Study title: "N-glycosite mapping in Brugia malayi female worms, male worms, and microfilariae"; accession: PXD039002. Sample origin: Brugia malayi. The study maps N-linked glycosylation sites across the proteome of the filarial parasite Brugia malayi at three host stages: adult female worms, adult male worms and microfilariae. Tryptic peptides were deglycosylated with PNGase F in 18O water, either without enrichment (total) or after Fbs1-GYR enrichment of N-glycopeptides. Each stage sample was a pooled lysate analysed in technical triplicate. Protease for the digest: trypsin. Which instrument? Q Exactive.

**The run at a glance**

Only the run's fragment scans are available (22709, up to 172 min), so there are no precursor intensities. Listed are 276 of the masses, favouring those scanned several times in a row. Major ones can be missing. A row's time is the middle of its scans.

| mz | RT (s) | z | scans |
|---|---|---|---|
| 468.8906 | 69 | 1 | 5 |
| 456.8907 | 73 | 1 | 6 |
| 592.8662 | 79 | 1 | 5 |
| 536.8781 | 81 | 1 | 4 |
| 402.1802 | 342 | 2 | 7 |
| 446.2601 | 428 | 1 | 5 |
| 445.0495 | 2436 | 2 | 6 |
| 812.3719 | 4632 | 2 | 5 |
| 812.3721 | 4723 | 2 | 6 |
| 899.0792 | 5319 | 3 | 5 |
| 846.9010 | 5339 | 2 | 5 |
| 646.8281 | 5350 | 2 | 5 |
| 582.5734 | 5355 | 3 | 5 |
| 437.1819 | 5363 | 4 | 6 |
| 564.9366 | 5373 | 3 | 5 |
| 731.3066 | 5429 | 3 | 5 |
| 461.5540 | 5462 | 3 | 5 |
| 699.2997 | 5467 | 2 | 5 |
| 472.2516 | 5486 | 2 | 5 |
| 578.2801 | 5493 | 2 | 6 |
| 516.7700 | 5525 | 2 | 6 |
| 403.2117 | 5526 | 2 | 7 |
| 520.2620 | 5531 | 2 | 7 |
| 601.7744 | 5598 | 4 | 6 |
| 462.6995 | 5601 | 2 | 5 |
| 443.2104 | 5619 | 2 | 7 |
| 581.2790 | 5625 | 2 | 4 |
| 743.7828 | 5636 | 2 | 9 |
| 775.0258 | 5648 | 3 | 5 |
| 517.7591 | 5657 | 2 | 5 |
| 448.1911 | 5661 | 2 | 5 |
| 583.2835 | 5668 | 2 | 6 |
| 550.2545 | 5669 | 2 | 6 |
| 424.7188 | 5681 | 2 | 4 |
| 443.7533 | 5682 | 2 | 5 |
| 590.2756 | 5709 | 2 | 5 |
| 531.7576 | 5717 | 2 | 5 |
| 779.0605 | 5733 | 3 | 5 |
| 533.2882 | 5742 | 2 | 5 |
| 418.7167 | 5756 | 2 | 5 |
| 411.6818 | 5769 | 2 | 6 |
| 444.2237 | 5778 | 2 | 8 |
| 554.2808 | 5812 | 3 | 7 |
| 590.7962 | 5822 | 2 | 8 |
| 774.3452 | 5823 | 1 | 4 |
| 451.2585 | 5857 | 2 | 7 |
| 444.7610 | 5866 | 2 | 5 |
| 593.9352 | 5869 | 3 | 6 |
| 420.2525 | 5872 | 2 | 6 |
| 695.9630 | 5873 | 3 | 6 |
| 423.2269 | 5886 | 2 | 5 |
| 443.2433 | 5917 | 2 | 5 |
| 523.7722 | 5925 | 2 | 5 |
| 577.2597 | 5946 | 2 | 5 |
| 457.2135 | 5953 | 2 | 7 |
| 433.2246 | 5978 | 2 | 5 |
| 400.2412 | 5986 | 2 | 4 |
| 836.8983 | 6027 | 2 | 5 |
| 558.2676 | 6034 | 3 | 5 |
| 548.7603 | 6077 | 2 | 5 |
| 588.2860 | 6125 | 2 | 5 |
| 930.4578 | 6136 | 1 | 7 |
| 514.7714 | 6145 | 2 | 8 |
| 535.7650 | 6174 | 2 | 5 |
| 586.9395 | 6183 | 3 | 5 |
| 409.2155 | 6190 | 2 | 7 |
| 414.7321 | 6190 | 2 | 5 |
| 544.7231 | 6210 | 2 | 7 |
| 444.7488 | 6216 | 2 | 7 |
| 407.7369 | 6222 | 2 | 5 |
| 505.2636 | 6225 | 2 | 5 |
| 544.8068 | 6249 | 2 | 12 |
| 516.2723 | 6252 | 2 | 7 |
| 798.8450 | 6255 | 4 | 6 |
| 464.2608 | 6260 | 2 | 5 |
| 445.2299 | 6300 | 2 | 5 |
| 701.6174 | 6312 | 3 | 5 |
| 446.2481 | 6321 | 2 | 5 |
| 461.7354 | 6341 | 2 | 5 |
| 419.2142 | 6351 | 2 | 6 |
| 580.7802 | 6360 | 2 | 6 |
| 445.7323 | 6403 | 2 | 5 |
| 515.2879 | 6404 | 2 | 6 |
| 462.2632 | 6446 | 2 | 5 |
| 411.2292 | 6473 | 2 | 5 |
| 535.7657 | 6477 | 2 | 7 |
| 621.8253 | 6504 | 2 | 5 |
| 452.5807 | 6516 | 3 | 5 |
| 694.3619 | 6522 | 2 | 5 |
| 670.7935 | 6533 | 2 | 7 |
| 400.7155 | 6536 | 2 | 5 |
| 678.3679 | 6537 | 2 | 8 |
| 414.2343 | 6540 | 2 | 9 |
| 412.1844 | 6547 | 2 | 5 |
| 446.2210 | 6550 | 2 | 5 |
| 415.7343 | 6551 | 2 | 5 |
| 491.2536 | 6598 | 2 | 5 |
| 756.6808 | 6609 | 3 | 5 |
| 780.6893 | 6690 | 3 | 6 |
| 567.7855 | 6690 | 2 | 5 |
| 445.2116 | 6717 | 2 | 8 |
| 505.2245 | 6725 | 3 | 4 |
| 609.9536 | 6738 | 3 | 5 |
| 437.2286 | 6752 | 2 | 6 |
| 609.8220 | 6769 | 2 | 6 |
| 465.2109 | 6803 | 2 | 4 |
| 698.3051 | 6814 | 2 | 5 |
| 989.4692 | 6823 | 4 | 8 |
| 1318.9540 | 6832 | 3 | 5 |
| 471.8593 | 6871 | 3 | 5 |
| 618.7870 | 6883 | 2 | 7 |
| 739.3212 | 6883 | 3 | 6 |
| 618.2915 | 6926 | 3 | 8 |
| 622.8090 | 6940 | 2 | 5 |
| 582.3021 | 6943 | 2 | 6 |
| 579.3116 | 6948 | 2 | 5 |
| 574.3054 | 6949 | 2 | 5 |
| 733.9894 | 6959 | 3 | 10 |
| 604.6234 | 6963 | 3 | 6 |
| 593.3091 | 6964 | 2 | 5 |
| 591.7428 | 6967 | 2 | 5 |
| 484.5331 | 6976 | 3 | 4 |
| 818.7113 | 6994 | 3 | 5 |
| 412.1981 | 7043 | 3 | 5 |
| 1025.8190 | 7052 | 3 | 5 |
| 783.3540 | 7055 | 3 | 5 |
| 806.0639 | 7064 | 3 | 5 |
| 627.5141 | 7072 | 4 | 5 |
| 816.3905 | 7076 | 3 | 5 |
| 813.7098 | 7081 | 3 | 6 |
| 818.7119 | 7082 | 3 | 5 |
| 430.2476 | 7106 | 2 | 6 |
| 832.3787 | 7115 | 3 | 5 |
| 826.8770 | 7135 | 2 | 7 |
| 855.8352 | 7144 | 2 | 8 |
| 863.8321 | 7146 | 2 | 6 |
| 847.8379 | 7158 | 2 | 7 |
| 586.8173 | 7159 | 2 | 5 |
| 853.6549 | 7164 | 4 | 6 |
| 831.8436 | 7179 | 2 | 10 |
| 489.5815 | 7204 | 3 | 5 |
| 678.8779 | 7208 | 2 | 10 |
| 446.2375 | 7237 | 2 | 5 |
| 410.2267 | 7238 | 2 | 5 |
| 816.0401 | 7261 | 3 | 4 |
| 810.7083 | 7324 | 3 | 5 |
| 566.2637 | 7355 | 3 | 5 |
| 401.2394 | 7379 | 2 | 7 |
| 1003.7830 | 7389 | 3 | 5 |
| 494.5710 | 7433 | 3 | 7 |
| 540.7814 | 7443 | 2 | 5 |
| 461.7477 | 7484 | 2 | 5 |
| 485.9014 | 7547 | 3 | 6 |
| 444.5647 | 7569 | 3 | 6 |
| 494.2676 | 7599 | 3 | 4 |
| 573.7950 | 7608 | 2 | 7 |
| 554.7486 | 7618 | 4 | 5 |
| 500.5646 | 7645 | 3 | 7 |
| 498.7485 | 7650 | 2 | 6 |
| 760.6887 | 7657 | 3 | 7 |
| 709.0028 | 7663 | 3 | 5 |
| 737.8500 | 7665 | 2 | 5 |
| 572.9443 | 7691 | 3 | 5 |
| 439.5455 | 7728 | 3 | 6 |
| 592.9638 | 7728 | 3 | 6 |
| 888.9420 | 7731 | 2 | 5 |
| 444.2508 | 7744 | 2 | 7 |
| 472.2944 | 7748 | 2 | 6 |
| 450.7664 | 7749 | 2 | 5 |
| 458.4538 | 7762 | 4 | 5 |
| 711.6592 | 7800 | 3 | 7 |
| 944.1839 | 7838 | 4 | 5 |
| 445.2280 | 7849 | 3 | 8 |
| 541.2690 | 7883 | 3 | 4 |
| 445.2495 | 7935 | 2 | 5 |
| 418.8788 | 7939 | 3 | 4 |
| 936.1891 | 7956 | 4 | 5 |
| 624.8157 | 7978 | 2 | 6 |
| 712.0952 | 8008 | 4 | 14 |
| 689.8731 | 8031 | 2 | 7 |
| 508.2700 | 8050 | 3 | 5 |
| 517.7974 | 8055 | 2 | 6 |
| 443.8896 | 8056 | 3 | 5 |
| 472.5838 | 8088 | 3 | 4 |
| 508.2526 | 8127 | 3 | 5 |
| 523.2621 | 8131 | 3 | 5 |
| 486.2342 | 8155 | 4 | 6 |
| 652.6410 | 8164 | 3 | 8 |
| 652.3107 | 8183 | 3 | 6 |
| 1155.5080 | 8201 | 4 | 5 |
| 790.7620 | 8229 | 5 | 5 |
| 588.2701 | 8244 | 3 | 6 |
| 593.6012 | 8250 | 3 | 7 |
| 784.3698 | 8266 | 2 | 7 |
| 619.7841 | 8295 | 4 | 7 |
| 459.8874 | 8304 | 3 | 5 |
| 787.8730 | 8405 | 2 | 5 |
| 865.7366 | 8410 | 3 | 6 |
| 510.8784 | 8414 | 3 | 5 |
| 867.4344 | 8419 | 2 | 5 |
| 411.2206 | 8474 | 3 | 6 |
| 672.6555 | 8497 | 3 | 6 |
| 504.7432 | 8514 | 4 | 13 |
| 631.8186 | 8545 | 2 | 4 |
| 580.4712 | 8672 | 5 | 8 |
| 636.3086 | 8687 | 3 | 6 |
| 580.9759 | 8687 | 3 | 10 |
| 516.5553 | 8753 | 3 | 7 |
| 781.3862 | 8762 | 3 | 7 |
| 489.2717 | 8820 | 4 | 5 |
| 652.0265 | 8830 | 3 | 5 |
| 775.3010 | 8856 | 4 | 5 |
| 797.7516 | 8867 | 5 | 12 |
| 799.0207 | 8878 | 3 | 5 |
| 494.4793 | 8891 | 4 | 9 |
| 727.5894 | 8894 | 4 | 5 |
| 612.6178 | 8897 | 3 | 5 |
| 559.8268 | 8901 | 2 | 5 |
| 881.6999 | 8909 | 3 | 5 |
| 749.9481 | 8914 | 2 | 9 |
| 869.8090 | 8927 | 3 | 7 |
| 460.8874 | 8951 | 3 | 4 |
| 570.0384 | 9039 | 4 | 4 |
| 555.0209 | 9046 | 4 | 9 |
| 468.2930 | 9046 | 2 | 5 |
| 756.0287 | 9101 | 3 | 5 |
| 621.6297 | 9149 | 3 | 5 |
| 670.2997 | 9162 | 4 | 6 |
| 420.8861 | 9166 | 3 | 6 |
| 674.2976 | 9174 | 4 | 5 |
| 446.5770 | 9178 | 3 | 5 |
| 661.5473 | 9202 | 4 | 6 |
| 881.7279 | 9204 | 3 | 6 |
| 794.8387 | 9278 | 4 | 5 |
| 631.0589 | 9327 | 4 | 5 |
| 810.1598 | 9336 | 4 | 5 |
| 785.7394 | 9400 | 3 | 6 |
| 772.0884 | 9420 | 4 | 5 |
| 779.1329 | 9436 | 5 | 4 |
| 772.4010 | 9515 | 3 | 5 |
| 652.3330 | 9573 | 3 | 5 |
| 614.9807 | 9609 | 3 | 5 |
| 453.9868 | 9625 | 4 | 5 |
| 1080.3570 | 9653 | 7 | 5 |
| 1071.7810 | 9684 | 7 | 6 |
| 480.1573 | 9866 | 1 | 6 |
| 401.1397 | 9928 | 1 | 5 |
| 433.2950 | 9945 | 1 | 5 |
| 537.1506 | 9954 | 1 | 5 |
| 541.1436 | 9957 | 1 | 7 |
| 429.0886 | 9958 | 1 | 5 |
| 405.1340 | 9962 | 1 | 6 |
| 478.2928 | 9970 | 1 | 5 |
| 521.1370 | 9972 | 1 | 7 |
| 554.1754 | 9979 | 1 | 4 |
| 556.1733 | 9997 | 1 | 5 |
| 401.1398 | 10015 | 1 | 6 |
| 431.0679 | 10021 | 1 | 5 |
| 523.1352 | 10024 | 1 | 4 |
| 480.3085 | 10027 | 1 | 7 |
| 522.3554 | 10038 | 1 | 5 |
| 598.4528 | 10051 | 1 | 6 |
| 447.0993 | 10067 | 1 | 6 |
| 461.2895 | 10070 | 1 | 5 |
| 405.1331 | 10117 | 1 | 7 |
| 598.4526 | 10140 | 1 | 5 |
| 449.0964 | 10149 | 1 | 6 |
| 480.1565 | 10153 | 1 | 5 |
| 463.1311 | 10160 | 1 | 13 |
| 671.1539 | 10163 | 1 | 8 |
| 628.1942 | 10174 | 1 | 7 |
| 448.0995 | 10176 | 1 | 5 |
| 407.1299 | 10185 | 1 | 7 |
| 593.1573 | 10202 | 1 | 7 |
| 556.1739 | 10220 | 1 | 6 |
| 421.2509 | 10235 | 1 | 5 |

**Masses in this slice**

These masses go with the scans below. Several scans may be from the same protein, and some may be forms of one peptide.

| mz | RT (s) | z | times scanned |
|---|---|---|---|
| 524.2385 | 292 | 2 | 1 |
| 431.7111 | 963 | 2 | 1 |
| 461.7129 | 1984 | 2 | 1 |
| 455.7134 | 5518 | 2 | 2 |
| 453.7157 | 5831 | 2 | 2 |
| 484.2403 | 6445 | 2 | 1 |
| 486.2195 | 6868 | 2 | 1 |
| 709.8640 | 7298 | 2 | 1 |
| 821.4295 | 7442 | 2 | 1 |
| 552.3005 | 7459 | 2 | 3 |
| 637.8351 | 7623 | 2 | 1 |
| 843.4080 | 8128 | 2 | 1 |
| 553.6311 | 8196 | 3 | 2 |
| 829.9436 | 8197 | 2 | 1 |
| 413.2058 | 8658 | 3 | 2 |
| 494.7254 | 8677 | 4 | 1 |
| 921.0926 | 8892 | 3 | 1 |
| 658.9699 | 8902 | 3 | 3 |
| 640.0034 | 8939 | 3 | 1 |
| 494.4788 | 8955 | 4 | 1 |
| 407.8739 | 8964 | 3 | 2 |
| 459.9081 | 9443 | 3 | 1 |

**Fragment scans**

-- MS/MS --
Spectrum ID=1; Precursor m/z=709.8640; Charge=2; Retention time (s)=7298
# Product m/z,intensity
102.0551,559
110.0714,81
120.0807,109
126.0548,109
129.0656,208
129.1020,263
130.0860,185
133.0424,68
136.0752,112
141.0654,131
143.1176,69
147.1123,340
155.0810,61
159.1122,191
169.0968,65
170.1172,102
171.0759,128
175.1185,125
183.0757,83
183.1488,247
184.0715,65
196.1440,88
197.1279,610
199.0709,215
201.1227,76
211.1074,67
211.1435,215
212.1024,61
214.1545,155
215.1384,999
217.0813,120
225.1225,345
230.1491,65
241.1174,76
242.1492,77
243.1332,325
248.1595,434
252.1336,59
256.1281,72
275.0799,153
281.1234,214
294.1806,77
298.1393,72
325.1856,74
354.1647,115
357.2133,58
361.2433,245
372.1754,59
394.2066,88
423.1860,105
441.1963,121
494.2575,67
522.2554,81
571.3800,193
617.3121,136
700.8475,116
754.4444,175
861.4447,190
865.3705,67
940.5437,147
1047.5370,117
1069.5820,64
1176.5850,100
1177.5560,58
Peak annotations: {"y1": 147.11, "y2": 248.16, "y3": 361.24, "y7": 861.44, "y9": 1047.54, "y10": 1176.59, "b2": 243.13, "b3": 372.18, "y1-H2O": 129.10, "y1-NH3": 130.09, "y2-H2O": 230.15, "b2-H2O": 225.12, "b3-H2O": 354.16, "b4-H2O": 441.20, "a1": 102.06, "a2": 215.14, "int. ES-H2O": 199.07, "int. ES": 217.08, "int. C[Carbamidomethyl]N": 275.08, "imm. C(cam)": 133.04}
Proposed sequence: ELESVC[Carbamidomethyl]NP[Oxidation]IITK
Certainty: 30%
Other contenders: none of these, 70%

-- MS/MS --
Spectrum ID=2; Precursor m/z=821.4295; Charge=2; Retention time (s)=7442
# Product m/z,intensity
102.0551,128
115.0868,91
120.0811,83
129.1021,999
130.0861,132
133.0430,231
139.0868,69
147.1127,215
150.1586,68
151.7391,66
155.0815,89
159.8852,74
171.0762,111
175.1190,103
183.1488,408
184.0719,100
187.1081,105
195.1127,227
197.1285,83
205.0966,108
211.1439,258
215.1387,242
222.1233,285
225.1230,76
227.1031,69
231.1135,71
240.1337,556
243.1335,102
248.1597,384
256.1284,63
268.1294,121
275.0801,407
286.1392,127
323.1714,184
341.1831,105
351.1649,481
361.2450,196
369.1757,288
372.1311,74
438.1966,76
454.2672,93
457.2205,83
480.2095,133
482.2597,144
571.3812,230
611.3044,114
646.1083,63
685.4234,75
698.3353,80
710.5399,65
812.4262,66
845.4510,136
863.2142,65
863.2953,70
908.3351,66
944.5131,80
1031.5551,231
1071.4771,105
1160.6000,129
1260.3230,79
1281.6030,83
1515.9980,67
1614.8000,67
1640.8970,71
Peak annotations: {"y1": 147.11, "y2": 248.16, "y3": 361.25, "y5": 571.38, "y6": 685.42, "y7": 845.45, "y8": 944.51, "y9": 1031.56, "y10": 1160.60, "b2": 240.13, "b3": 369.18, "b4": 482.26, "b5": 611.30, "b6": 698.34, "b9": 1071.48, "b11": 1281.60, "y1-H2O": 129.10, "y1-NH3": 130.09, "b2-H2O": 222.12, "b3-H2O": 351.16, "a3": 341.18, "a4": 454.27, "parent-H2O^2": 812.43, "int. PI-CO": 183.15, "int. SV": 187.11, "int. IT-H2O": 197.13, "int. PI": 211.14, "int. IT": 215.14, "int. EL-H2O": 225.12, "int. EL": 243.13, "int. C[Carbamidomethyl]N": 275.08, "int. C[Carbamidomethyl]NP": 372.13, "imm. E": 102.06, "imm. C(cam)": 133.04}
Proposed sequence: [Gln->pyro-Glu]-QKELESVC[Carbamidomethyl]NPIITK
Certainty: 99%
Other contenders: none

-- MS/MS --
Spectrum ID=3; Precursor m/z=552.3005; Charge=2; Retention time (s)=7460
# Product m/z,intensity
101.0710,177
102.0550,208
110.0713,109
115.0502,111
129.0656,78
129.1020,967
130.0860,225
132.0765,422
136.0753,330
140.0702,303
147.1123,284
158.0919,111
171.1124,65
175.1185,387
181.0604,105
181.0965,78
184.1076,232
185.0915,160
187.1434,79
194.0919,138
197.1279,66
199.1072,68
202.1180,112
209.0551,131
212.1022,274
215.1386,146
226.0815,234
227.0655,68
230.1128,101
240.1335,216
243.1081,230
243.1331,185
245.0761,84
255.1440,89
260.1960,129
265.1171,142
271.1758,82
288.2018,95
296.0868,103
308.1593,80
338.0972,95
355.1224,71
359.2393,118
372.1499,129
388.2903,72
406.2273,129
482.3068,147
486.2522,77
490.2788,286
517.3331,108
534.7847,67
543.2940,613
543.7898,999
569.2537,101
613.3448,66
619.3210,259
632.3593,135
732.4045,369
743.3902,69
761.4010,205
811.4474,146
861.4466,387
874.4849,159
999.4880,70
Peak annotations: {"y1": 147.11, "y2": 260.20, "y3": 388.29, "y4": 517.33, "y5": 632.36, "y6": 761.40, "y7": 874.48, "b2": 230.11, "y1-H2O": 129.10, "y1-NH3": 130.09, "y6-H2O": 743.39, "b2-H2O": 212.10, "b5-H2O": 569.25, "a1": 101.07, "a2": 202.12, "parent-H2O^2": 543.29, "parent-NH3^2": 543.79, "int. DEKL": 486.25, "imm. E": 102.06}
Proposed sequence: QTIEDEKLK
Certainty: 99%
Other contenders: none
Probable second peptide in the scan: NQELEMALR, charge 2, m/z 552.28; its peaks: y1 175.12, b2 243.11, y2 288.20, y3 359.24, b3 372.15, y4 490.28, y5 619.32, y6 732.40, y7 861.45

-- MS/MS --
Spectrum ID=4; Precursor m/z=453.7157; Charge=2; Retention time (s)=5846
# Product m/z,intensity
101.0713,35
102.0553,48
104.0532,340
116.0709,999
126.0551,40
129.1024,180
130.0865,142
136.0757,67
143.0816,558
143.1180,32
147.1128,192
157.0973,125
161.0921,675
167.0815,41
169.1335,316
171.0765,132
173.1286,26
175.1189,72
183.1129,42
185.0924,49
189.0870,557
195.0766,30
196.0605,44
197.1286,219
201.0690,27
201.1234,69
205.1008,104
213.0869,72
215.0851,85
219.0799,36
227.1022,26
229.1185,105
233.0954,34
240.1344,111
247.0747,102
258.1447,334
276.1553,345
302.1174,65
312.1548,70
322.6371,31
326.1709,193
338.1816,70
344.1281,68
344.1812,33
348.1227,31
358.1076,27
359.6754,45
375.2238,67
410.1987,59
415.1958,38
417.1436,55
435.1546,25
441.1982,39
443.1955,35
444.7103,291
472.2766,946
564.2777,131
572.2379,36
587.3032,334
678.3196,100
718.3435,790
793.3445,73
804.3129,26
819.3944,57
Peak annotations: {"y1": 147.11, "y2": 276.16, "y3": 375.22, "y4": 472.28, "y5": 587.30, "y6": 718.34, "y6^2": 359.68, "y7": 819.39, "y7^2": 410.20, "b2": 189.09, "b4": 435.15, "y1-H2O": 129.10, "y1-NH3": 130.09, "y2-H2O": 258.14, "b2-H2O": 171.08, "b3-H2O": 302.12, "b4-H2O": 417.14, "a2": 161.09, "parent-H2O^2": 444.71, "int. PV-CO": 169.13, "int. DP-CO": 185.09, "int. PV": 197.13, "int. VE-CO": 201.12, "int. TM-CO": 205.10, "int. DP": 213.09, "int. TM-H2O": 215.09, "int. MD-CO": 219.08, "int. VE": 229.12, "int. TM": 233.10, "int. MD": 247.07, "int. DPV": 312.15, "int. PVE": 326.17, "int. MDP": 344.13, "int. TMD": 348.12, "int. DPVE": 441.20, "int. MDPV": 443.20, "imm. E": 102.06, "imm. M": 104.05}
Proposed sequence: STMDPVEK
Certainty: 99%
Other contenders: none

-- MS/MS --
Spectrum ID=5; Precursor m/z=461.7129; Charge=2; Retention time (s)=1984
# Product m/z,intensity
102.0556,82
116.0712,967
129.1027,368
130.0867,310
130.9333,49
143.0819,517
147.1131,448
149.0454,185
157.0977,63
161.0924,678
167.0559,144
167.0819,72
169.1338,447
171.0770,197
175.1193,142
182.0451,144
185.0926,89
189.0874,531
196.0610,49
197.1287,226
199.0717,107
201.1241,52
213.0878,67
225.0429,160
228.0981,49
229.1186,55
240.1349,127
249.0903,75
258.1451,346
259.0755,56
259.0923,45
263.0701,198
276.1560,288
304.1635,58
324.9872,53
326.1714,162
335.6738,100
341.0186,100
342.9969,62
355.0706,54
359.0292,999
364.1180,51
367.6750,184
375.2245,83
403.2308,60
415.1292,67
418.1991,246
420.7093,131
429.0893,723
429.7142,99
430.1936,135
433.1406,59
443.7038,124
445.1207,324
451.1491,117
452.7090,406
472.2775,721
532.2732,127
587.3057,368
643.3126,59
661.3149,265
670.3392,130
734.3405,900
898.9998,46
Compared with scan 4, the neutral mass is about 15.99 Da heavier. The peaks in common include scan 4's b2, y1, y2, y3, y4 and y5. Shifted by that mass, divided by the ion's charge: scan 4's b4 to 451.15, y6 to 734.34, y6^2 to 367.68, y7^2 to 418.20.
Peak annotations: {"y1": 147.11, "y2": 276.16, "y3": 375.22, "y4": 472.28, "y5": 587.31, "y6": 734.34, "y6^2": 367.68, "y7^2": 418.20, "b2": 189.09, "b4": 451.15, "y1-H2O": 129.10, "y1-NH3": 130.09, "y2-H2O": 258.15, "y6-CH4SO": 670.34, "y6-CH4SO^2": 335.67, "b2-H2O": 171.08, "b4-H2O": 433.14, "a2": 161.09, "parent-CH4SO^2": 429.71, "parent-H2O^2": 452.71, "int. PV-CO": 169.13, "int. DP-CO": 185.09, "int. PV": 197.13, "int. VE-CO": 201.12, "int. DP": 213.09, "int. VE": 229.12, "int. TM[Oxidation]": 249.09, "int. M[Oxidation]D": 263.07, "int. PVE": 326.17, "int. TM[Oxidation]D": 364.12, "imm. E": 102.06}
Proposed sequence: STM[Oxidation]DPVEK
Certainty: 99%
Other contenders: none

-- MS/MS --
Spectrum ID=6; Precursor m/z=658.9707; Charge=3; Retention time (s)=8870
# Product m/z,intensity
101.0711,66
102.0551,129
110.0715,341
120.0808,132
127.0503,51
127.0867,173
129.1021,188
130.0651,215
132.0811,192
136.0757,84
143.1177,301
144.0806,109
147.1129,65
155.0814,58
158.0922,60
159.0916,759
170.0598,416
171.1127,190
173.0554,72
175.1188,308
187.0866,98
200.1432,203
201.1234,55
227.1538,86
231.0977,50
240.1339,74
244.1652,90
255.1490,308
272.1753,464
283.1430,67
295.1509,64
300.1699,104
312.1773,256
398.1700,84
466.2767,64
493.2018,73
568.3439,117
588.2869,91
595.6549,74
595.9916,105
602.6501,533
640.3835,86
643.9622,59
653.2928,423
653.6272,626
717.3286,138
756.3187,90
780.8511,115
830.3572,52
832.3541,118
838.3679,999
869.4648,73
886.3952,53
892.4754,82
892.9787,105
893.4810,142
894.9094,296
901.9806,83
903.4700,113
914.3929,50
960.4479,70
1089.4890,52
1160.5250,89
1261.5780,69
Peak annotations: {"y1": 175.12, "y2": 312.18, "y4": 588.29, "y5": 717.33, "y6": 832.35, "y7": 960.45, "y8": 1089.49, "y9": 1160.53, "y10": 1261.58, "y13^2": 780.85, "y14^2": 838.37, "y15^2": 894.91, "b2": 300.17, "b8": 886.40, "y1-NH3": 158.09, "y2-NH3": 295.15, "a2": 272.18, "parent-NH3^3": 653.29, "int. DG": 173.06, "imm. Q": 101.07, "imm. E": 102.06, "imm. H": 110.07, "imm. F": 120.08, "imm. W": 159.09, "parent-NH3^3+i": 653.63}
Proposed sequence: WLDGNQTAEKDEFEHR
Certainty: 99%
Other contenders: none

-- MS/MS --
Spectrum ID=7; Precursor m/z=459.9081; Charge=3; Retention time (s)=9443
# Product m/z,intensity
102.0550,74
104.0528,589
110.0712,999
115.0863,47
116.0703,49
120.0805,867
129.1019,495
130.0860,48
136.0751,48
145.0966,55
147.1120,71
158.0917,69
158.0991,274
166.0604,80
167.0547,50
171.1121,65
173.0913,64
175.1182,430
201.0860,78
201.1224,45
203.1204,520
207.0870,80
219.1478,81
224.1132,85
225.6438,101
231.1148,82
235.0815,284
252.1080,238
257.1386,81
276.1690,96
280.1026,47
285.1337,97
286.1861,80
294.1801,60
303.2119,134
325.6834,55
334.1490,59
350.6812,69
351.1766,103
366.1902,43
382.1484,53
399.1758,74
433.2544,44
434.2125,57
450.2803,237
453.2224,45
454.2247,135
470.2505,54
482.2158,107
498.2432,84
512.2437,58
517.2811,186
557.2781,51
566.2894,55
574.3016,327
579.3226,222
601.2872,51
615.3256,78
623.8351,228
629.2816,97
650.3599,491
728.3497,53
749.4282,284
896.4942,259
Peak annotations: {"y1": 175.12, "y2": 303.21, "y3": 450.28, "y3^2": 225.64, "y4": 579.32, "y5": 650.36, "y5^2": 325.68, "y6": 749.43, "y7": 896.49, "y8^2": 517.28, "y9^2": 574.30, "y10^2": 623.84, "b2": 231.11, "b4": 482.22, "b5": 629.28, "b6": 728.35, "y1-NH3": 158.09, "y2-NH3": 286.19, "y3-NH3": 433.25, "y10-NH3^2": 615.33, "a2": 203.12, "a4": 454.22, "a5": 601.29, "int. VA": 171.11, "int. AE-CO": 173.09, "int. AE": 201.09, "int. NH-CO": 224.11, "int. NH": 252.11, "int. HF-CO": 257.14, "int. FK": 276.17, "int. HF": 285.13, "int. VNH": 351.18, "int. NHF": 399.18, "int. VNHF": 498.24, "imm. E": 102.06, "imm. M": 104.05, "imm. H": 110.07, "imm. F": 120.08}
Proposed sequence: MVNHFVAEFKR
Certainty: 99%
Other contenders: none

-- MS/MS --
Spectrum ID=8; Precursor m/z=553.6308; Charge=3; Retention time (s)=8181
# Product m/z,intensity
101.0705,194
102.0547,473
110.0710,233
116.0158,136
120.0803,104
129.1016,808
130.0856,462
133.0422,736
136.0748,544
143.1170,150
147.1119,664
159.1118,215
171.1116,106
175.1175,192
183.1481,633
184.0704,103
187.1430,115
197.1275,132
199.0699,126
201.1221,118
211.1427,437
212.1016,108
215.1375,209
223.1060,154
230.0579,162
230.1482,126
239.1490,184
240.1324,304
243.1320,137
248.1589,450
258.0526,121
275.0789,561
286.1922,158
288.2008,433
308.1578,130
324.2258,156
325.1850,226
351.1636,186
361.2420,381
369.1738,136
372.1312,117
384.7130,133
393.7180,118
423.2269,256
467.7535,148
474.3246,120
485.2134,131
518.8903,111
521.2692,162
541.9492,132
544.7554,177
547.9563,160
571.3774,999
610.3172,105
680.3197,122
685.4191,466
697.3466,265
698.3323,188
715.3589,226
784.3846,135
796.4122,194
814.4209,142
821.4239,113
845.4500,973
Compared with scan 2, the neutral mass is about 17.03 Da heavier. Shared peaks include scan 2's y1, y2, y3, y5, y6 and y7. Moved by the same mass: scan 2's b6 to 715.36.
Peak annotations: {"y1": 147.11, "y2": 248.16, "y3": 361.24, "y4": 474.32, "y5": 571.38, "y5^2": 286.19, "y6": 685.42, "y7": 845.45, "y7^2": 423.23, "b6": 715.36, "b7": 814.42, "b9^2": 544.76, "y1-H2O": 129.10, "y1-NH3": 130.09, "y2-H2O": 230.15, "b2-H2O": 239.15, "b2-NH3": 240.13, "b2-H2O^2": 120.08, "b3-NH3": 369.17, "b5-H2O": 610.32, "b6-H2O": 697.35, "b6-NH3": 698.33, "b7-H2O": 796.41, "a1": 101.07, "parent-NH3^3": 547.96, "int. PI-CO": 183.15, "int. IT-CO": 187.14, "int. IT-H2O": 197.13, "int. PI": 211.14, "int. NP": 212.10, "int. IT": 215.14, "int. EL": 243.13, "int. C[Carbamidomethyl]N": 275.08, "int. PII": 324.23, "int. NPI": 325.19, "int. C[Carbamidomethyl]NP": 372.13, "int. C[Carbamidomethyl]NPI": 485.21, "imm. E": 102.05, "imm. C(cam)": 133.04}
Proposed sequence: QKELESVC[Carbamidomethyl]NPIITK
Certainty: 99%
Other contenders: none

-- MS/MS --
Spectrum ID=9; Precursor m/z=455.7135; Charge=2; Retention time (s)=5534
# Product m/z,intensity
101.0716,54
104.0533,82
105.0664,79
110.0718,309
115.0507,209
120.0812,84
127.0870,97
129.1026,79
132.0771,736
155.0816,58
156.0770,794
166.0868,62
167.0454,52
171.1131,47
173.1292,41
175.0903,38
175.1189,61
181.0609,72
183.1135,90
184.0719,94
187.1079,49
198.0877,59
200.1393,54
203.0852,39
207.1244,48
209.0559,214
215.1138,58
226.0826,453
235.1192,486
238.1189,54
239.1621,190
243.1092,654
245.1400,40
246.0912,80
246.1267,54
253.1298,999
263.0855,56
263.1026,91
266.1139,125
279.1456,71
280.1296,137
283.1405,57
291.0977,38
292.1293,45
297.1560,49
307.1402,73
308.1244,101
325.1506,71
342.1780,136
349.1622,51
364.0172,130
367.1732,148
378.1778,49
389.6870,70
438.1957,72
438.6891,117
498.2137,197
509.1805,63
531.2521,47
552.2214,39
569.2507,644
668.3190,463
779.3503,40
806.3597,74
Peak annotations: {"y1": 156.08, "y2": 253.13, "y3": 367.17, "y4": 498.21, "y5": 569.25, "y6": 668.32, "b2": 243.11, "b3": 342.18, "y2-H2O": 235.12, "y3-H2O": 349.16, "y5-NH3": 552.22, "y7-NH3": 779.35, "b2-NH3": 226.08, "b3-NH3": 325.15, "a2": 215.11, "int. VA": 171.11, "int. AM-CO": 175.09, "int. AM": 203.09, "int. MN": 246.09, "imm. Q": 101.07, "imm. M": 104.05, "imm. H": 110.07}
Proposed sequence: NQVAMNPH
Certainty: 99%
Other contenders: none

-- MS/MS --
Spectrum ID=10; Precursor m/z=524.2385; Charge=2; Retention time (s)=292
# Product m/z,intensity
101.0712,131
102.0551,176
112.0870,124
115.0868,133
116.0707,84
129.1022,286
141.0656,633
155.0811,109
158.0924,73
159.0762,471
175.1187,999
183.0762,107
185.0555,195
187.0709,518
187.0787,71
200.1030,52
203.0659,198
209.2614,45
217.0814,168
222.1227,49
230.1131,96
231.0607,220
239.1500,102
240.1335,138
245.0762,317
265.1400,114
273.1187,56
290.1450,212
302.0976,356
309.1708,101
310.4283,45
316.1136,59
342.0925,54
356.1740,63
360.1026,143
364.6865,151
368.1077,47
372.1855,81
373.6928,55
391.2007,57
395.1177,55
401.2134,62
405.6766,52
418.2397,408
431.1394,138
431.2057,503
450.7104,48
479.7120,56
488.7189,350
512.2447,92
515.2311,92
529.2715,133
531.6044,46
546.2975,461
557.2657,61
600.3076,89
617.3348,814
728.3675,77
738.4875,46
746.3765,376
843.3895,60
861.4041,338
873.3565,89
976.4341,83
Peak annotations: {"y1": 175.12, "y2": 290.15, "y3": 418.24, "y4": 546.30, "y5": 617.33, "y5^2": 309.17, "y6": 746.38, "y6^2": 373.69, "y7": 861.40, "y7^2": 431.21, "y8": 976.43, "y8^2": 488.72, "b2": 187.07, "b3": 302.10, "b4": 431.14, "b8": 873.36, "y1-NH3": 158.09, "y2-NH3": 273.12, "y3-NH3": 401.21, "y4-NH3": 529.27, "y4-NH3^2": 265.14, "y5-NH3": 600.31, "y6-H2O": 728.37, "y6-H2O^2": 364.69, "y7-H2O": 843.39, "y8-H2O^2": 479.71, "a2": 159.08, "parent-H2O^2": 515.23, "int. AQ": 200.10, "int. DD-CO": 203.07, "int. DE-CO": 217.08, "int. DD": 231.06, "int. DE": 245.08, "int. DEA": 316.11, "int. DDE-H2O": 342.09, "int. DDE": 360.10, "int. QKD": 372.19, "imm. Q": 101.07, "imm. E": 102.06, "imm. R-NH3": 112.09}
Proposed sequence: ADDEAQKDR
Certainty: 99%
Other contenders: none

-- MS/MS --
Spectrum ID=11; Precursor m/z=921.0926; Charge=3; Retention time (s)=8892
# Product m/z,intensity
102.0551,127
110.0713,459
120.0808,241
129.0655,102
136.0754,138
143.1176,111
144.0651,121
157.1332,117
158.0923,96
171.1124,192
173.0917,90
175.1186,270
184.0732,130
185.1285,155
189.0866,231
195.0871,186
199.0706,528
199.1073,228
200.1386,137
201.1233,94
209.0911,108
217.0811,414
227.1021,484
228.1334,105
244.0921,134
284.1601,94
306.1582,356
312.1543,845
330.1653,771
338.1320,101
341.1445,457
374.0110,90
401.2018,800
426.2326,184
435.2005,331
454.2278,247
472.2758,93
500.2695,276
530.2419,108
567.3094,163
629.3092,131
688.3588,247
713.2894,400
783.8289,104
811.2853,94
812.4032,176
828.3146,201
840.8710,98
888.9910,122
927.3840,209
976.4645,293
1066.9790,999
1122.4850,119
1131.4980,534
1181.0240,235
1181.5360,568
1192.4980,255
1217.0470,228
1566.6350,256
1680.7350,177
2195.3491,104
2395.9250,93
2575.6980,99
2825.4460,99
Peak annotations: {"y1": 175.12, "y2": 306.16, "y3": 435.20, "y5": 713.29, "y6": 828.31, "y7": 927.38, "y10": 1192.50, "y14": 1566.64, "y14^2": 783.83, "y19^2": 1066.98, "y20^2": 1131.50, "y21^2": 1181.02, "b2": 217.08, "b3": 330.17, "b4": 401.20, "b5": 500.27, "b6": 629.31, "y1-NH3": 158.09, "y6-NH3": 811.29, "y20-H2O^2": 1122.49, "b2-H2O": 199.07, "b3-H2O": 312.15, "a2": 189.09, "a5": 472.28, "int. AV-CO": 143.12, "int. LA-CO": 157.13, "int. AV": 171.11, "int. LA": 185.13, "int. GH": 195.09, "int. EP-CO": 199.11, "int. NI-CO": 200.14, "int. EP-H2O": 209.09, "int. EP": 227.10, "int. NI": 228.13, "int. EN": 244.09, "int. PEN": 341.14, "int. PENI": 454.23, "int. PENIL": 567.31, "imm. E": 102.06, "imm. H": 110.07, "imm. Y": 136.08, "y21^2+i": 1181.54}
Proposed sequence: DTLAVEPENILTGTDGHAVDYDEMR
Certainty: 99%
Other contenders: none

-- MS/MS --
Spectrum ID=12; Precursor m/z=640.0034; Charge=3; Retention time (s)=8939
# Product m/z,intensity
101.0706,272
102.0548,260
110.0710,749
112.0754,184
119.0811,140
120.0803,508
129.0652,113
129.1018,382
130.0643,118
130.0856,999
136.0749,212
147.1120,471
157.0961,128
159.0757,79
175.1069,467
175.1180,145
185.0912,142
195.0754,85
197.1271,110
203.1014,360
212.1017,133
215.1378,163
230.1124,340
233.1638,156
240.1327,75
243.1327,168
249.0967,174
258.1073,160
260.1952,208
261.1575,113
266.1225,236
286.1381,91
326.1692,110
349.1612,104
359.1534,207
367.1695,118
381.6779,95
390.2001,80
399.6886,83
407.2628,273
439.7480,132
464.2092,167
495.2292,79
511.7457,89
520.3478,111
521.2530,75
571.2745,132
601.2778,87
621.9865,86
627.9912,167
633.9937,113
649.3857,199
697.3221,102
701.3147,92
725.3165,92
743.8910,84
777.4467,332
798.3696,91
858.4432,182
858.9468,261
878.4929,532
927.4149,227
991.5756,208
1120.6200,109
Peak annotations: {"y1": 147.11, "y2": 260.20, "y3": 407.26, "y4": 520.35, "y5": 649.39, "y6": 777.45, "y7": 878.49, "y7^2": 439.75, "y8": 991.58, "y9": 1120.62, "y12^2": 743.89, "y14^2": 858.44, "b2": 203.10, "b6": 697.32, "b6^2": 349.16, "b7": 798.37, "b7^2": 399.69, "b8": 927.41, "b8^2": 464.21, "b10^2": 571.27, "y1-H2O": 129.10, "y1-NH3": 130.09, "b2-H2O": 185.09, "b3-H2O": 286.14, "b9-H2O^2": 511.75, "a2": 175.11, "parent-H2O^3": 633.99, "int. LT-H2O": 197.13, "int. TQ-H2O": 212.10, "int. LT": 215.14, "int. TQ": 230.11, "int. IF-CO": 233.16, "int. EL": 243.13, "int. QE": 258.11, "int. IF": 261.16, "int. QH": 266.12, "int. QTE": 359.15, "int. TQH": 367.17, "int. EIF": 390.20, "int. TQHQ": 495.23, "imm. Q": 101.07, "imm. E": 102.05, "imm. H": 110.07, "imm. F": 120.08, "y14^2+i": 858.95}
Proposed sequence: TTTQHQTELTQEIFLK
Certainty: 99%
Other contenders: none

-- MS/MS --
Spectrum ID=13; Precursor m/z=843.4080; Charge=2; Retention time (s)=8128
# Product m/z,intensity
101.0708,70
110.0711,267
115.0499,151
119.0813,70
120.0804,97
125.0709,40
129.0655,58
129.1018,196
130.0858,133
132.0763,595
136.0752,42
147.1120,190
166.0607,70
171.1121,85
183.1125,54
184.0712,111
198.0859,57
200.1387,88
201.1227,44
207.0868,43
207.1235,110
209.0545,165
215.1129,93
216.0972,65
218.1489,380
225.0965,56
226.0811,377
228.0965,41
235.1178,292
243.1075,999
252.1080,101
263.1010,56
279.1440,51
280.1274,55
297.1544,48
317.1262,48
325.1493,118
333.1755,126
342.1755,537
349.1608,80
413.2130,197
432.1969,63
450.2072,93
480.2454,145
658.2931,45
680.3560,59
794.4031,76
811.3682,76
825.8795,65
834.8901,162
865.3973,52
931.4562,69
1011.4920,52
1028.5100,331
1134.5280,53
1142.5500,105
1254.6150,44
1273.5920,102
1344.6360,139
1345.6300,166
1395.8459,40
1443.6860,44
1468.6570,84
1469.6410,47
Relative to scan 9, the neutral mass is about 775.39 Da heavier. Recurring here: that scan's b2 and b3. Shifted by that mass: that scan's y1 to 931.46 (y8 here), y2 to 1028.51 (y9 here), y3 to 1142.55 (y10 here), y4 to 1273.59 (y11 here), y5 to 1344.64 (y12 here).
Peak annotations: {"y1": 147.11, "y2": 218.15, "y3": 333.18, "y4": 480.25, "y6": 680.36, "y7": 794.40, "y8": 931.46, "y9": 1028.51, "y10": 1142.55, "y11": 1273.59, "y12": 1344.64, "y13": 1443.69, "b2": 243.11, "b3": 342.18, "b4": 413.21, "b6": 658.29, "b13": 1468.66, "y1-H2O": 129.10, "y1-NH3": 130.09, "y2-H2O": 200.14, "y2-NH3": 201.12, "y9-NH3": 1011.49, "b2-H2O": 225.10, "b2-NH3": 226.08, "b3-NH3": 325.15, "a2": 215.11, "parent-NH3^2": 834.89, "int. VA": 171.11, "int. NT-H2O": 198.09, "int. PH-CO": 207.12, "int. NT": 216.10, "int. PH": 235.12, "int. HN": 252.11, "int. FD": 263.10, "int. AMN": 317.13, "int. NPH": 349.16, "int. PHNT": 450.21, "imm. Q": 101.07, "imm. H": 110.07, "imm. F": 120.08, "y12+i": 1345.63}
Proposed sequence: NQVAMNPHNTVFDAK
Certainty: 99%
Other contenders: none

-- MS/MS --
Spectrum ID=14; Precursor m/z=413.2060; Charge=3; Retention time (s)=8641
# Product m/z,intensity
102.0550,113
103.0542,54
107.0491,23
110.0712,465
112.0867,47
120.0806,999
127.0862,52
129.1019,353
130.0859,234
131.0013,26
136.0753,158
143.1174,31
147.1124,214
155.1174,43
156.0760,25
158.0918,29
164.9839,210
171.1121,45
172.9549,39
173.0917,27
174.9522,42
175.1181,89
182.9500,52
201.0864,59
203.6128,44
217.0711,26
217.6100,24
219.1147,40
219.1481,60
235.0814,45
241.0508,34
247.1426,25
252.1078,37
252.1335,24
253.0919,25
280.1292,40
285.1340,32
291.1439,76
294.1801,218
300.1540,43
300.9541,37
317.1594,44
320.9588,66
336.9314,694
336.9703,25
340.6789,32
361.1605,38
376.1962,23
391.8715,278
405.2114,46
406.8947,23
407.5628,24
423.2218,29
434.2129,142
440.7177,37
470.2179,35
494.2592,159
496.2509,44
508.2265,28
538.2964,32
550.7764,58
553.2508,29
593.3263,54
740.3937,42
Peak annotations: {"y1": 147.11, "y2": 294.18, "y3": 423.22, "y4": 494.26, "y5": 593.33, "y6": 740.39, "y8^2": 496.25, "y1-H2O": 129.10, "y1-NH3": 130.09, "y3-H2O": 405.21, "b4-CH4SO": 434.21, "a2": 219.11, "parent-CH4SO^3": 391.87, "int. VA-CO": 143.12, "int. VA": 171.11, "int. AE-CO": 173.09, "int. AE": 201.09, "int. FV-CO": 219.15, "int. FV": 247.14, "int. NH": 252.11, "int. HF": 285.13, "int. VAE": 300.15, "imm. E": 102.06, "imm. H": 110.07, "imm. F": 120.08}
Proposed sequence: M[Oxidation]VNHFVAEFK
Certainty: 99%
Other contenders: none

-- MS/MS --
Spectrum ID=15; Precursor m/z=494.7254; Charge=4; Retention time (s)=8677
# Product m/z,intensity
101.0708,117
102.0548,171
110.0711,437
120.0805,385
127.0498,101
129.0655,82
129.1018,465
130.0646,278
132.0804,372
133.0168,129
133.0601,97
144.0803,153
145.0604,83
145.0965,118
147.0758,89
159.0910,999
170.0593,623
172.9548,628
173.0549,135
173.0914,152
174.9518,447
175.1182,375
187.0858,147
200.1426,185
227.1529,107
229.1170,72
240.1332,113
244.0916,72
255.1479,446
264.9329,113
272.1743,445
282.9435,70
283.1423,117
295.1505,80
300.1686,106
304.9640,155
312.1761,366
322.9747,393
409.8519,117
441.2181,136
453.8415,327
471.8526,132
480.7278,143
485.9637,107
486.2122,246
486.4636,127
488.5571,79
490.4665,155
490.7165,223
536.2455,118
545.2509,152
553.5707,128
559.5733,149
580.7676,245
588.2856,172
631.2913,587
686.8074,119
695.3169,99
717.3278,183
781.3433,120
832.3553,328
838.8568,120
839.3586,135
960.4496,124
Compared with scan 6, this peptide measures about 0.98 Da heavier. Recurring here: scan 6's b2, y1, y2, y4, y5, y6 and y7. Moved by the same mass, divided by the ion's charge: that scan's y13^2 to 781.34, y14^2 to 838.86.
Peak annotations: {"y1": 175.12, "y2": 312.18, "y3": 441.22, "y4": 588.29, "y5": 717.33, "y6": 832.36, "y7": 960.45, "y7^2": 480.73, "y8^2": 545.25, "y9^2": 580.77, "y10^2": 631.29, "y11^2": 695.32, "y13^2": 781.34, "y14^2": 838.86, "y14^3": 559.57, "b2": 300.17, "y2-NH3": 295.15, "y8-H2O^2": 536.25, "y11-NH3^2": 686.81, "a2": 272.17, "parent-NH3^4": 490.47, "int. DG-CO": 145.06, "int. TA-CO": 145.10, "int. DG": 173.05, "int. TA": 173.09, "int. LD": 229.12, "int. N[Deamidated]Q": 244.09, "imm. Q": 101.07, "imm. E": 102.05, "imm. H": 110.07, "imm. F": 120.08, "imm. W": 159.09, "parent-NH3^4+i": 490.72, "y14^2+i": 839.36}
Proposed sequence: WLDGN[Deamidated]QTAEKDEFEHR
Certainty: 95%
Other contenders: none

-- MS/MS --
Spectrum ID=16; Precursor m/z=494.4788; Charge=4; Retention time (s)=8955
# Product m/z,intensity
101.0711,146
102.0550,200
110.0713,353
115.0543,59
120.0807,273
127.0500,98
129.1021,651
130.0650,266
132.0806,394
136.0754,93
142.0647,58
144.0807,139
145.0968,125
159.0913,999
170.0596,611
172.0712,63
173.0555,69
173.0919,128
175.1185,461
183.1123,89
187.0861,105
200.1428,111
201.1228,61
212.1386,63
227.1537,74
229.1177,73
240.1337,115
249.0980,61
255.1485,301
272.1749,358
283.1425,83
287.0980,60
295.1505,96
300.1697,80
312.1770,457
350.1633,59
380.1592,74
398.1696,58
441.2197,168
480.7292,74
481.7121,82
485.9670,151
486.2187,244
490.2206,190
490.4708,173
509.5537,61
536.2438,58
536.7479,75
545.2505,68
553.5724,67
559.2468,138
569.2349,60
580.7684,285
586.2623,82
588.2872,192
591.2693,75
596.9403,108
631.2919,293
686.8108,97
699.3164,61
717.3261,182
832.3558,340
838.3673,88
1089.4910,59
The same neutral mass as scan 6, at another charge. The peaks in common include scan 6's b2, y1, y2, y4, y5, y6, y8 and y14^2.
Peak annotations: {"y1": 175.12, "y2": 312.18, "y3": 441.22, "y4": 588.29, "y5": 717.33, "y6": 832.36, "y7^2": 480.73, "y8": 1089.49, "y8^2": 545.25, "y9^2": 580.77, "y10^2": 631.29, "y14^2": 838.37, "y14^3": 559.25, "y15^3": 596.94, "b2": 300.17, "b5": 586.26, "y2-NH3": 295.15, "y5-H2O": 699.32, "y5-H2O^2": 350.16, "y8-H2O^2": 536.24, "y11-NH3^2": 686.81, "b5-NH3": 569.23, "a2": 272.17, "parent-NH3^4": 490.22, "int. TA-CO": 145.10, "int. GN": 172.07, "int. DG": 173.06, "int. TA": 173.09, "int. LD-CO": 201.12, "int. LD": 229.12, "int. DGN": 287.10, "imm. Q": 101.07, "imm. E": 102.06, "imm. H": 110.07, "imm. F": 120.08, "imm. W": 159.09, "parent-NH3^4+i": 490.47, "y8-H2O^2+i": 536.75}
Proposed sequence: WLDGNQTAEKDEFEHR
Certainty: 99%
Other contenders: none

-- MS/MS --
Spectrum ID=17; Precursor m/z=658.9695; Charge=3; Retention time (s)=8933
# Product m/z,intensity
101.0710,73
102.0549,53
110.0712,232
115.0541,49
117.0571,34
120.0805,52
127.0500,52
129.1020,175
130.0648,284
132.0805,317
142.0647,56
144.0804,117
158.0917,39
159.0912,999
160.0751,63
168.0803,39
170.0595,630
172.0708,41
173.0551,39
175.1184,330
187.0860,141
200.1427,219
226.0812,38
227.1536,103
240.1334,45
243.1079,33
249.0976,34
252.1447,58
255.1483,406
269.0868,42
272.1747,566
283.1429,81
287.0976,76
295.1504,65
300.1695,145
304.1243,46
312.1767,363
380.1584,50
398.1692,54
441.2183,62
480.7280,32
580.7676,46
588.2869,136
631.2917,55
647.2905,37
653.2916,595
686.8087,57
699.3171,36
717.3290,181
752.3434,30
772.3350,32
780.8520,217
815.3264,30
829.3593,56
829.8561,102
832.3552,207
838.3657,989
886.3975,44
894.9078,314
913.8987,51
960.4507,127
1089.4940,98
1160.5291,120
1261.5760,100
The same neutral mass as scan 16, in a different charge state and at about the same time. Shared peaks include scan 16's y4, y5, y6, y7^2, y8, y9^2, y10^2 and y14^2.
Peak annotations: {"y1": 175.12, "y2": 312.18, "y3": 441.22, "y4": 588.29, "y5": 717.33, "y6": 832.36, "y7": 960.45, "y7^2": 480.73, "y8": 1089.49, "y9": 1160.53, "y9^2": 580.77, "y10": 1261.58, "y10^2": 631.29, "y12^2": 752.34, "y13^2": 780.85, "y14^2": 838.37, "y15^2": 894.91, "b2": 300.17, "b8": 886.40, "y1-NH3": 158.09, "y2-NH3": 295.15, "y5-H2O": 699.32, "y6-NH3": 815.33, "y11-NH3^2": 686.81, "y13-NH3^2": 772.34, "y14-H2O^2": 829.36, "y14-NH3^2": 829.86, "a2": 272.17, "parent-NH3^3": 653.29, "int. GN": 172.07, "int. DG": 173.06, "int. NQ": 243.11, "int. DGN": 287.10, "imm. Q": 101.07, "imm. E": 102.05, "imm. H": 110.07, "imm. F": 120.08, "imm. W": 159.09}
Proposed sequence: WLDGNQTAEKDEFEHR
Certainty: 99%
Other contenders: none

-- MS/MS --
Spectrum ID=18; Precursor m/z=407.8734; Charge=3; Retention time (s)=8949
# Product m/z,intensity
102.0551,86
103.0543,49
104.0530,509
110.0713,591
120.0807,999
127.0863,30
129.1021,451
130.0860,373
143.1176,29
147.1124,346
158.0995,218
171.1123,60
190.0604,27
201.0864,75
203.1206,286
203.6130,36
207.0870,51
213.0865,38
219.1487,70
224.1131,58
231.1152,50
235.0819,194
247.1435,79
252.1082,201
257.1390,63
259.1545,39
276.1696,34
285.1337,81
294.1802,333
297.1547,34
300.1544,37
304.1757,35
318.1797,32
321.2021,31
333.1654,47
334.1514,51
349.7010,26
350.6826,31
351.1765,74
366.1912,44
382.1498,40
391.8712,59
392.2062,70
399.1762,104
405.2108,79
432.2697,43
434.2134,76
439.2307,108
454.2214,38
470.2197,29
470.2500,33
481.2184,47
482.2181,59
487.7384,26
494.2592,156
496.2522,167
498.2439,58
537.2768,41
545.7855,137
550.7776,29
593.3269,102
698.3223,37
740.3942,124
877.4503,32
Relative to scan 14, this peptide measures about 16.00 Da lighter. The peaks in common include scan 14's y1, y2, y4, y5, y6 and y8^2.
Peak annotations: {"y1": 147.11, "y2": 294.18, "y4": 494.26, "y5": 593.33, "y6": 740.39, "y7": 877.45, "y7^2": 439.23, "y8^2": 496.25, "y9^2": 545.79, "b2": 231.12, "b4": 482.22, "y1-H2O": 129.10, "y1-NH3": 130.09, "y2-H2O": 276.17, "y3-H2O": 405.21, "y8-NH3^2": 487.74, "y9-NH3^2": 537.28, "a2": 203.12, "a4": 454.22, "int. VA-CO": 143.12, "int. VA": 171.11, "int. AE": 201.09, "int. FV-CO": 219.15, "int. NH-CO": 224.11, "int. FV": 247.14, "int. NH": 252.11, "int. HF-CO": 257.14, "int. HF": 285.13, "int. VAE": 300.15, "int. FVA": 318.18, "int. VNH": 351.18, "int. NHF": 399.18, "int. VNHF": 498.24, "imm. E": 102.06, "imm. M": 104.05, "imm. H": 110.07, "imm. F": 120.08}
Proposed sequence: MVNHFVAEFK
Certainty: 99%
Other contenders: none

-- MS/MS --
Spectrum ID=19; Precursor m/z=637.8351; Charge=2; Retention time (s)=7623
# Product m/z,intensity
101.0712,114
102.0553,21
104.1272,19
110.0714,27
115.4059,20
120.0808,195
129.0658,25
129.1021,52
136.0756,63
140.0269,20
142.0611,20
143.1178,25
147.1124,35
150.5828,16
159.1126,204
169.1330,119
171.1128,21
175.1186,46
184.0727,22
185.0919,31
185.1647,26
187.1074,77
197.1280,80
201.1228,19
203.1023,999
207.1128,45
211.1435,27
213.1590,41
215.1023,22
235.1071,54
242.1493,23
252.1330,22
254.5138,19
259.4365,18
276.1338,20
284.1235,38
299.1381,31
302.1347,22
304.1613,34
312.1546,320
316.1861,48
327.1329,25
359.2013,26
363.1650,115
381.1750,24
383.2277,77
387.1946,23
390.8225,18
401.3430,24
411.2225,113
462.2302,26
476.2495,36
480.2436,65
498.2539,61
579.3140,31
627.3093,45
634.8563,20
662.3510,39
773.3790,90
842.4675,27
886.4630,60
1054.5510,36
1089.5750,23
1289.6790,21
Peak annotations: {"y2": 203.10, "y3": 316.19, "b2": 187.11, "b4": 383.23, "b5": 498.25, "y2-H2O": 185.09, "b5-H2O": 480.24, "b6-H2O": 579.31, "b10-H2O": 1054.55, "a2": 159.11, "int. VP-CO": 169.13, "int. VP": 197.13, "int. SF-CO": 207.11, "int. LP": 211.14, "int. VD": 215.10, "int. SF": 235.11, "int. QL": 242.15, "int. FQ": 276.13, "int. DVS-H2O": 284.12, "int. DVS": 302.13, "int. PVD": 312.15, "int. SFQ": 363.17, "int. VPVD": 411.22, "int. VSFQ": 462.23, "int. SFQL": 476.25, "imm. Q": 101.07, "imm. F": 120.08}
Proposed sequence: SVPVDVSFQLPS
Certainty: 90%
Other contenders: none

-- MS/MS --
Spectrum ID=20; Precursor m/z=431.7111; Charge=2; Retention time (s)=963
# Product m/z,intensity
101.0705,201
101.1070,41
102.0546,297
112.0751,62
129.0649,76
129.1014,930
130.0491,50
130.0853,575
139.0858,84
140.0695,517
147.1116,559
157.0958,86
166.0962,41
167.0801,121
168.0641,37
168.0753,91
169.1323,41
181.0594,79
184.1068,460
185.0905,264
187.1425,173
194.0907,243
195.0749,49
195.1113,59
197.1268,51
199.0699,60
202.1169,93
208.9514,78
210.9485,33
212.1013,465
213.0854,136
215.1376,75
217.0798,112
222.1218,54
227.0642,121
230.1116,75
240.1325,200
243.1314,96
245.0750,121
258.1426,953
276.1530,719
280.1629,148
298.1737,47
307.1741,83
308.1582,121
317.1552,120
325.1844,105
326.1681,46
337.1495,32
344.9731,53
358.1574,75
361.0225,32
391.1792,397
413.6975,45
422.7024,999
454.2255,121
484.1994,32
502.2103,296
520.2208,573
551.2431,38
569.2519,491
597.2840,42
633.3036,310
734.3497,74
Relative to scan 3, the neutral mass is about 241.18 Da lighter. Recurring here: scan 3's b2 and y1. Shifted by that mass: scan 3's y4 to 276.15 (y2 here), y5 to 391.18 (y3 here), y6 to 520.22 (y4 here), y7 to 633.30 (y5 here).
Peak annotations: {"y1": 147.11, "y2": 276.15, "y3": 391.18, "y4": 520.22, "y5": 633.30, "y5^2": 317.16, "y6": 734.35, "b2": 230.11, "y1-H2O": 129.10, "y1-NH3": 130.09, "y2-H2O": 258.14, "y4-H2O": 502.21, "b2-H2O": 212.10, "b2-NH3": 213.09, "b3-H2O": 325.18, "b3-NH3": 326.17, "b4-H2O": 454.23, "b5-H2O": 569.25, "a1": 101.07, "a2": 202.12, "parent-H2O^2": 422.70, "int. TI-CO": 187.14, "int. TI-H2O": 197.13, "int. TI": 215.14, "int. ED-CO": 217.08, "int. ED-H2O": 227.06, "int. IE": 243.13, "int. ED": 245.08, "int. IED": 358.16, "imm. K": 101.11, "imm. E": 102.05}
Proposed sequence: QTIEDEK
Certainty: 99%
Other contenders: none

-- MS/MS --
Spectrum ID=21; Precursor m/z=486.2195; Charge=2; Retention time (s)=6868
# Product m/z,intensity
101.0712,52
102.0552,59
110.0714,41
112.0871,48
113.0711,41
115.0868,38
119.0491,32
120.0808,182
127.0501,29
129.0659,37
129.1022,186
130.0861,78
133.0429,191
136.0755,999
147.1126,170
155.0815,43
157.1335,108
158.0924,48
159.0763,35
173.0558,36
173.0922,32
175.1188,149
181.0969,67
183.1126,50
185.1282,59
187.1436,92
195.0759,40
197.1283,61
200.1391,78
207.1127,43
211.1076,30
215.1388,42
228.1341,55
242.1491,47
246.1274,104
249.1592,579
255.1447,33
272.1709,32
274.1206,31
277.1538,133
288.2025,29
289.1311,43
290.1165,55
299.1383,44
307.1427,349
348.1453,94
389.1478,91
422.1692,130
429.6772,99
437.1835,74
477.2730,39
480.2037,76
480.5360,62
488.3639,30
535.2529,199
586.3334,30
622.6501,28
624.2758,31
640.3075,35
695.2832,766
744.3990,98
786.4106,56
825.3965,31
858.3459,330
Peak annotations: {"y1": 147.11, "y2": 307.14, "y3": 422.17, "y4": 535.25, "y5": 695.28, "y5^2": 348.15, "y6": 858.35, "y6^2": 429.68, "b2": 277.15, "b3": 437.18, "y1-H2O": 129.10, "y1-NH3": 130.09, "y2-H2O": 289.13, "y2-NH3": 290.12, "a2": 249.16, "int. C[Carbamidomethyl]L-CO": 246.13, "int. C[Carbamidomethyl]L": 274.12, "int. C[Carbamidomethyl]LD": 389.15, "imm. C(cam)": 133.04, "imm. Y": 136.08}
Proposed sequence: LYC[Carbamidomethyl]LDC[Carbamidomethyl]K
Certainty: 99%
Other contenders: none

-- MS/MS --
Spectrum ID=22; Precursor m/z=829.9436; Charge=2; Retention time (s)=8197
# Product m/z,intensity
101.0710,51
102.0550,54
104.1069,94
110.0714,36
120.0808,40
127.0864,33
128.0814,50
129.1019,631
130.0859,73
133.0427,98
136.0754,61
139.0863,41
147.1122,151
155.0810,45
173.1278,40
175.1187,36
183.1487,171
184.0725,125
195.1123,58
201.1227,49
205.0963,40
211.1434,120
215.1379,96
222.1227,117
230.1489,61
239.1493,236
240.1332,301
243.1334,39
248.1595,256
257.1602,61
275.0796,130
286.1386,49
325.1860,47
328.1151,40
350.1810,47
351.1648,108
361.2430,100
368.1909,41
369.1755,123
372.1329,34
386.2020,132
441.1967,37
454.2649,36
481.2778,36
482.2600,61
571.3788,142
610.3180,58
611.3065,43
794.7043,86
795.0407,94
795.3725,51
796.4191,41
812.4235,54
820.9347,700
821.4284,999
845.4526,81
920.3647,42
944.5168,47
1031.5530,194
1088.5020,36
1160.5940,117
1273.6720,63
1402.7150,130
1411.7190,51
Same neutral mass as scan 8, in a different charge state and at about the same time. Shared peaks include that scan's y1, y2, y3, y5 and y7.
Peak annotations: {"y1": 147.11, "y2": 248.16, "y3": 361.24, "y5": 571.38, "y7": 845.45, "y8": 944.52, "y9": 1031.55, "y10": 1160.59, "y11": 1273.67, "y12": 1402.72, "b2": 257.16, "b3": 386.20, "b9": 1088.50, "b12": 1411.72, "y1-H2O": 129.10, "y1-NH3": 130.09, "y2-H2O": 230.15, "b2-H2O": 239.15, "b2-NH3": 240.13, "b3-H2O": 368.19, "b3-NH3": 369.18, "b4-H2O": 481.28, "b4-NH3": 482.26, "b5-H2O": 610.32, "b5-NH3": 611.31, "b7-H2O": 796.42, "a1": 101.07, "parent-H2O^2": 820.93, "parent-NH3^2": 821.43, "int. PI-CO": 183.15, "int. PI": 211.14, "int. IT": 215.14, "int. EL": 243.13, "int. C[Carbamidomethyl]N": 275.08, "int. NPI": 325.19, "int. C[Carbamidomethyl]NP": 372.13, "imm. E": 102.06, "imm. C(cam)": 133.04}
Proposed sequence: QKELESVC[Carbamidomethyl]NPIITK
Certainty: 99%
Other contenders: none

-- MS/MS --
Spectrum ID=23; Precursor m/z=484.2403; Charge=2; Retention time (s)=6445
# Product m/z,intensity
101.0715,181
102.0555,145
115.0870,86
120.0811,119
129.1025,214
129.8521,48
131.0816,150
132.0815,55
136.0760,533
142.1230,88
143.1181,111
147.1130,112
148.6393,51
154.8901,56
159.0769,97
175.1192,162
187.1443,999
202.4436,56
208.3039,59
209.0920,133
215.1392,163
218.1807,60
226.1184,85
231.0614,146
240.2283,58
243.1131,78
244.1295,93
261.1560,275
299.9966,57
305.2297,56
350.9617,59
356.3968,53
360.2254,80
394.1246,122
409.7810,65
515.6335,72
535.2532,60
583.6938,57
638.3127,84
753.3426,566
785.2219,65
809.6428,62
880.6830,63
Peak annotations: {"y1": 147.11, "y2": 261.16, "y3": 360.23, "y5": 638.31, "y6": 753.34, "b2": 215.14, "y1-H2O": 129.10, "y2-NH3": 244.13, "a2": 187.14, "int. DD": 231.06, "int. DDY": 394.12, "imm. Y": 136.08}
Proposed sequence: TLDDYVNK
Certainty: 99%
Other contenders: none

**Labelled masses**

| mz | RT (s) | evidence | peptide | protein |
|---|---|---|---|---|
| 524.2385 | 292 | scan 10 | ADDEAQKDR | HSP70 |
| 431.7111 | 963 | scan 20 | QTIEDEK | HSP70 |
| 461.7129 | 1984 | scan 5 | STM[Oxidation]DPVEK | HSP70 |
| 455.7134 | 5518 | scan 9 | NQVAMNPH | HSP70 |
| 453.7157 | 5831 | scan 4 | STMDPVEK | HSP70 |
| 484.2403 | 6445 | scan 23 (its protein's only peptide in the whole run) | TLDDYVNK | Bm4759 (A0A0K0JG16) (rests on one peptide) |
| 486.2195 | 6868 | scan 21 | LYC[Carbamidomethyl]LDC[Carbamidomethyl]K | bma-suca-1 |
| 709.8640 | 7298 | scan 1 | ELESVC[Carbamidomethyl]NP[Oxidation]IITK (only a guess) | HSP70, if the peptide is right |
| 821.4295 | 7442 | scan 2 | [Gln->pyro-Glu]-QKELESVC[Carbamidomethyl]NPIITK | HSP70 |
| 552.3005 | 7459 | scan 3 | QTIEDEKLK | HSP70 |
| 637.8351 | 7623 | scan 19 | SVPVDVSFQLPS | bma-suca-1 |
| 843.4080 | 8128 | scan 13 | NQVAMNPHNTVFDAK | a variant or close relative of HSP70 |
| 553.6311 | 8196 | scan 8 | QKELESVC[Carbamidomethyl]NPIITK | HSP70 |
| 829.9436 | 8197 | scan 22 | QKELESVC[Carbamidomethyl]NPIITK | HSP70 |
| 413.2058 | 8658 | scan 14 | M[Oxidation]VNHFVAEFK | HSP70 |
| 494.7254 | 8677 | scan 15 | WLDGN[Deamidated]QTAEKDEFEHR | HSP70 |
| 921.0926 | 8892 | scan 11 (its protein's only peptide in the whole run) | DTLAVEPENILTGTDGHAVDYDEMR | bma-vps-24 (rests on one peptide) |
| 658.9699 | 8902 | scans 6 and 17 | WLDGNQTAEKDEFEHR | HSP70 |
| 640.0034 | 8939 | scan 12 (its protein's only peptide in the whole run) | TTTQHQTELTQEIFLK | bma-mars-1 (rests on one peptide) |
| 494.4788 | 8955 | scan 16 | WLDGNQTAEKDEFEHR | HSP70 |
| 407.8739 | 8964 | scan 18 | MVNHFVAEFK | HSP70 |
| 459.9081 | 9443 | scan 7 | MVNHFVAEFKR | HSP70 |

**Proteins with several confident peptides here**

- Scans 2, 3, 4, 5, 6, 7, 8, 9, 10, 13, 14, 15, 16, 17, 18, 20 and 22: 10 peptides of Heat shock 70 kDa protein (HSP70, P27541) or of its close relatives. Scan 1 may belong here too.
- Scans 19 and 21: 2 peptides of Succinate--CoA ligase [ADP-forming] subunit beta, mitochondrial (bma-suca-1, A0A0K0JDI4). These scans cover residues 238-244 and 423-434 of its 434 residues.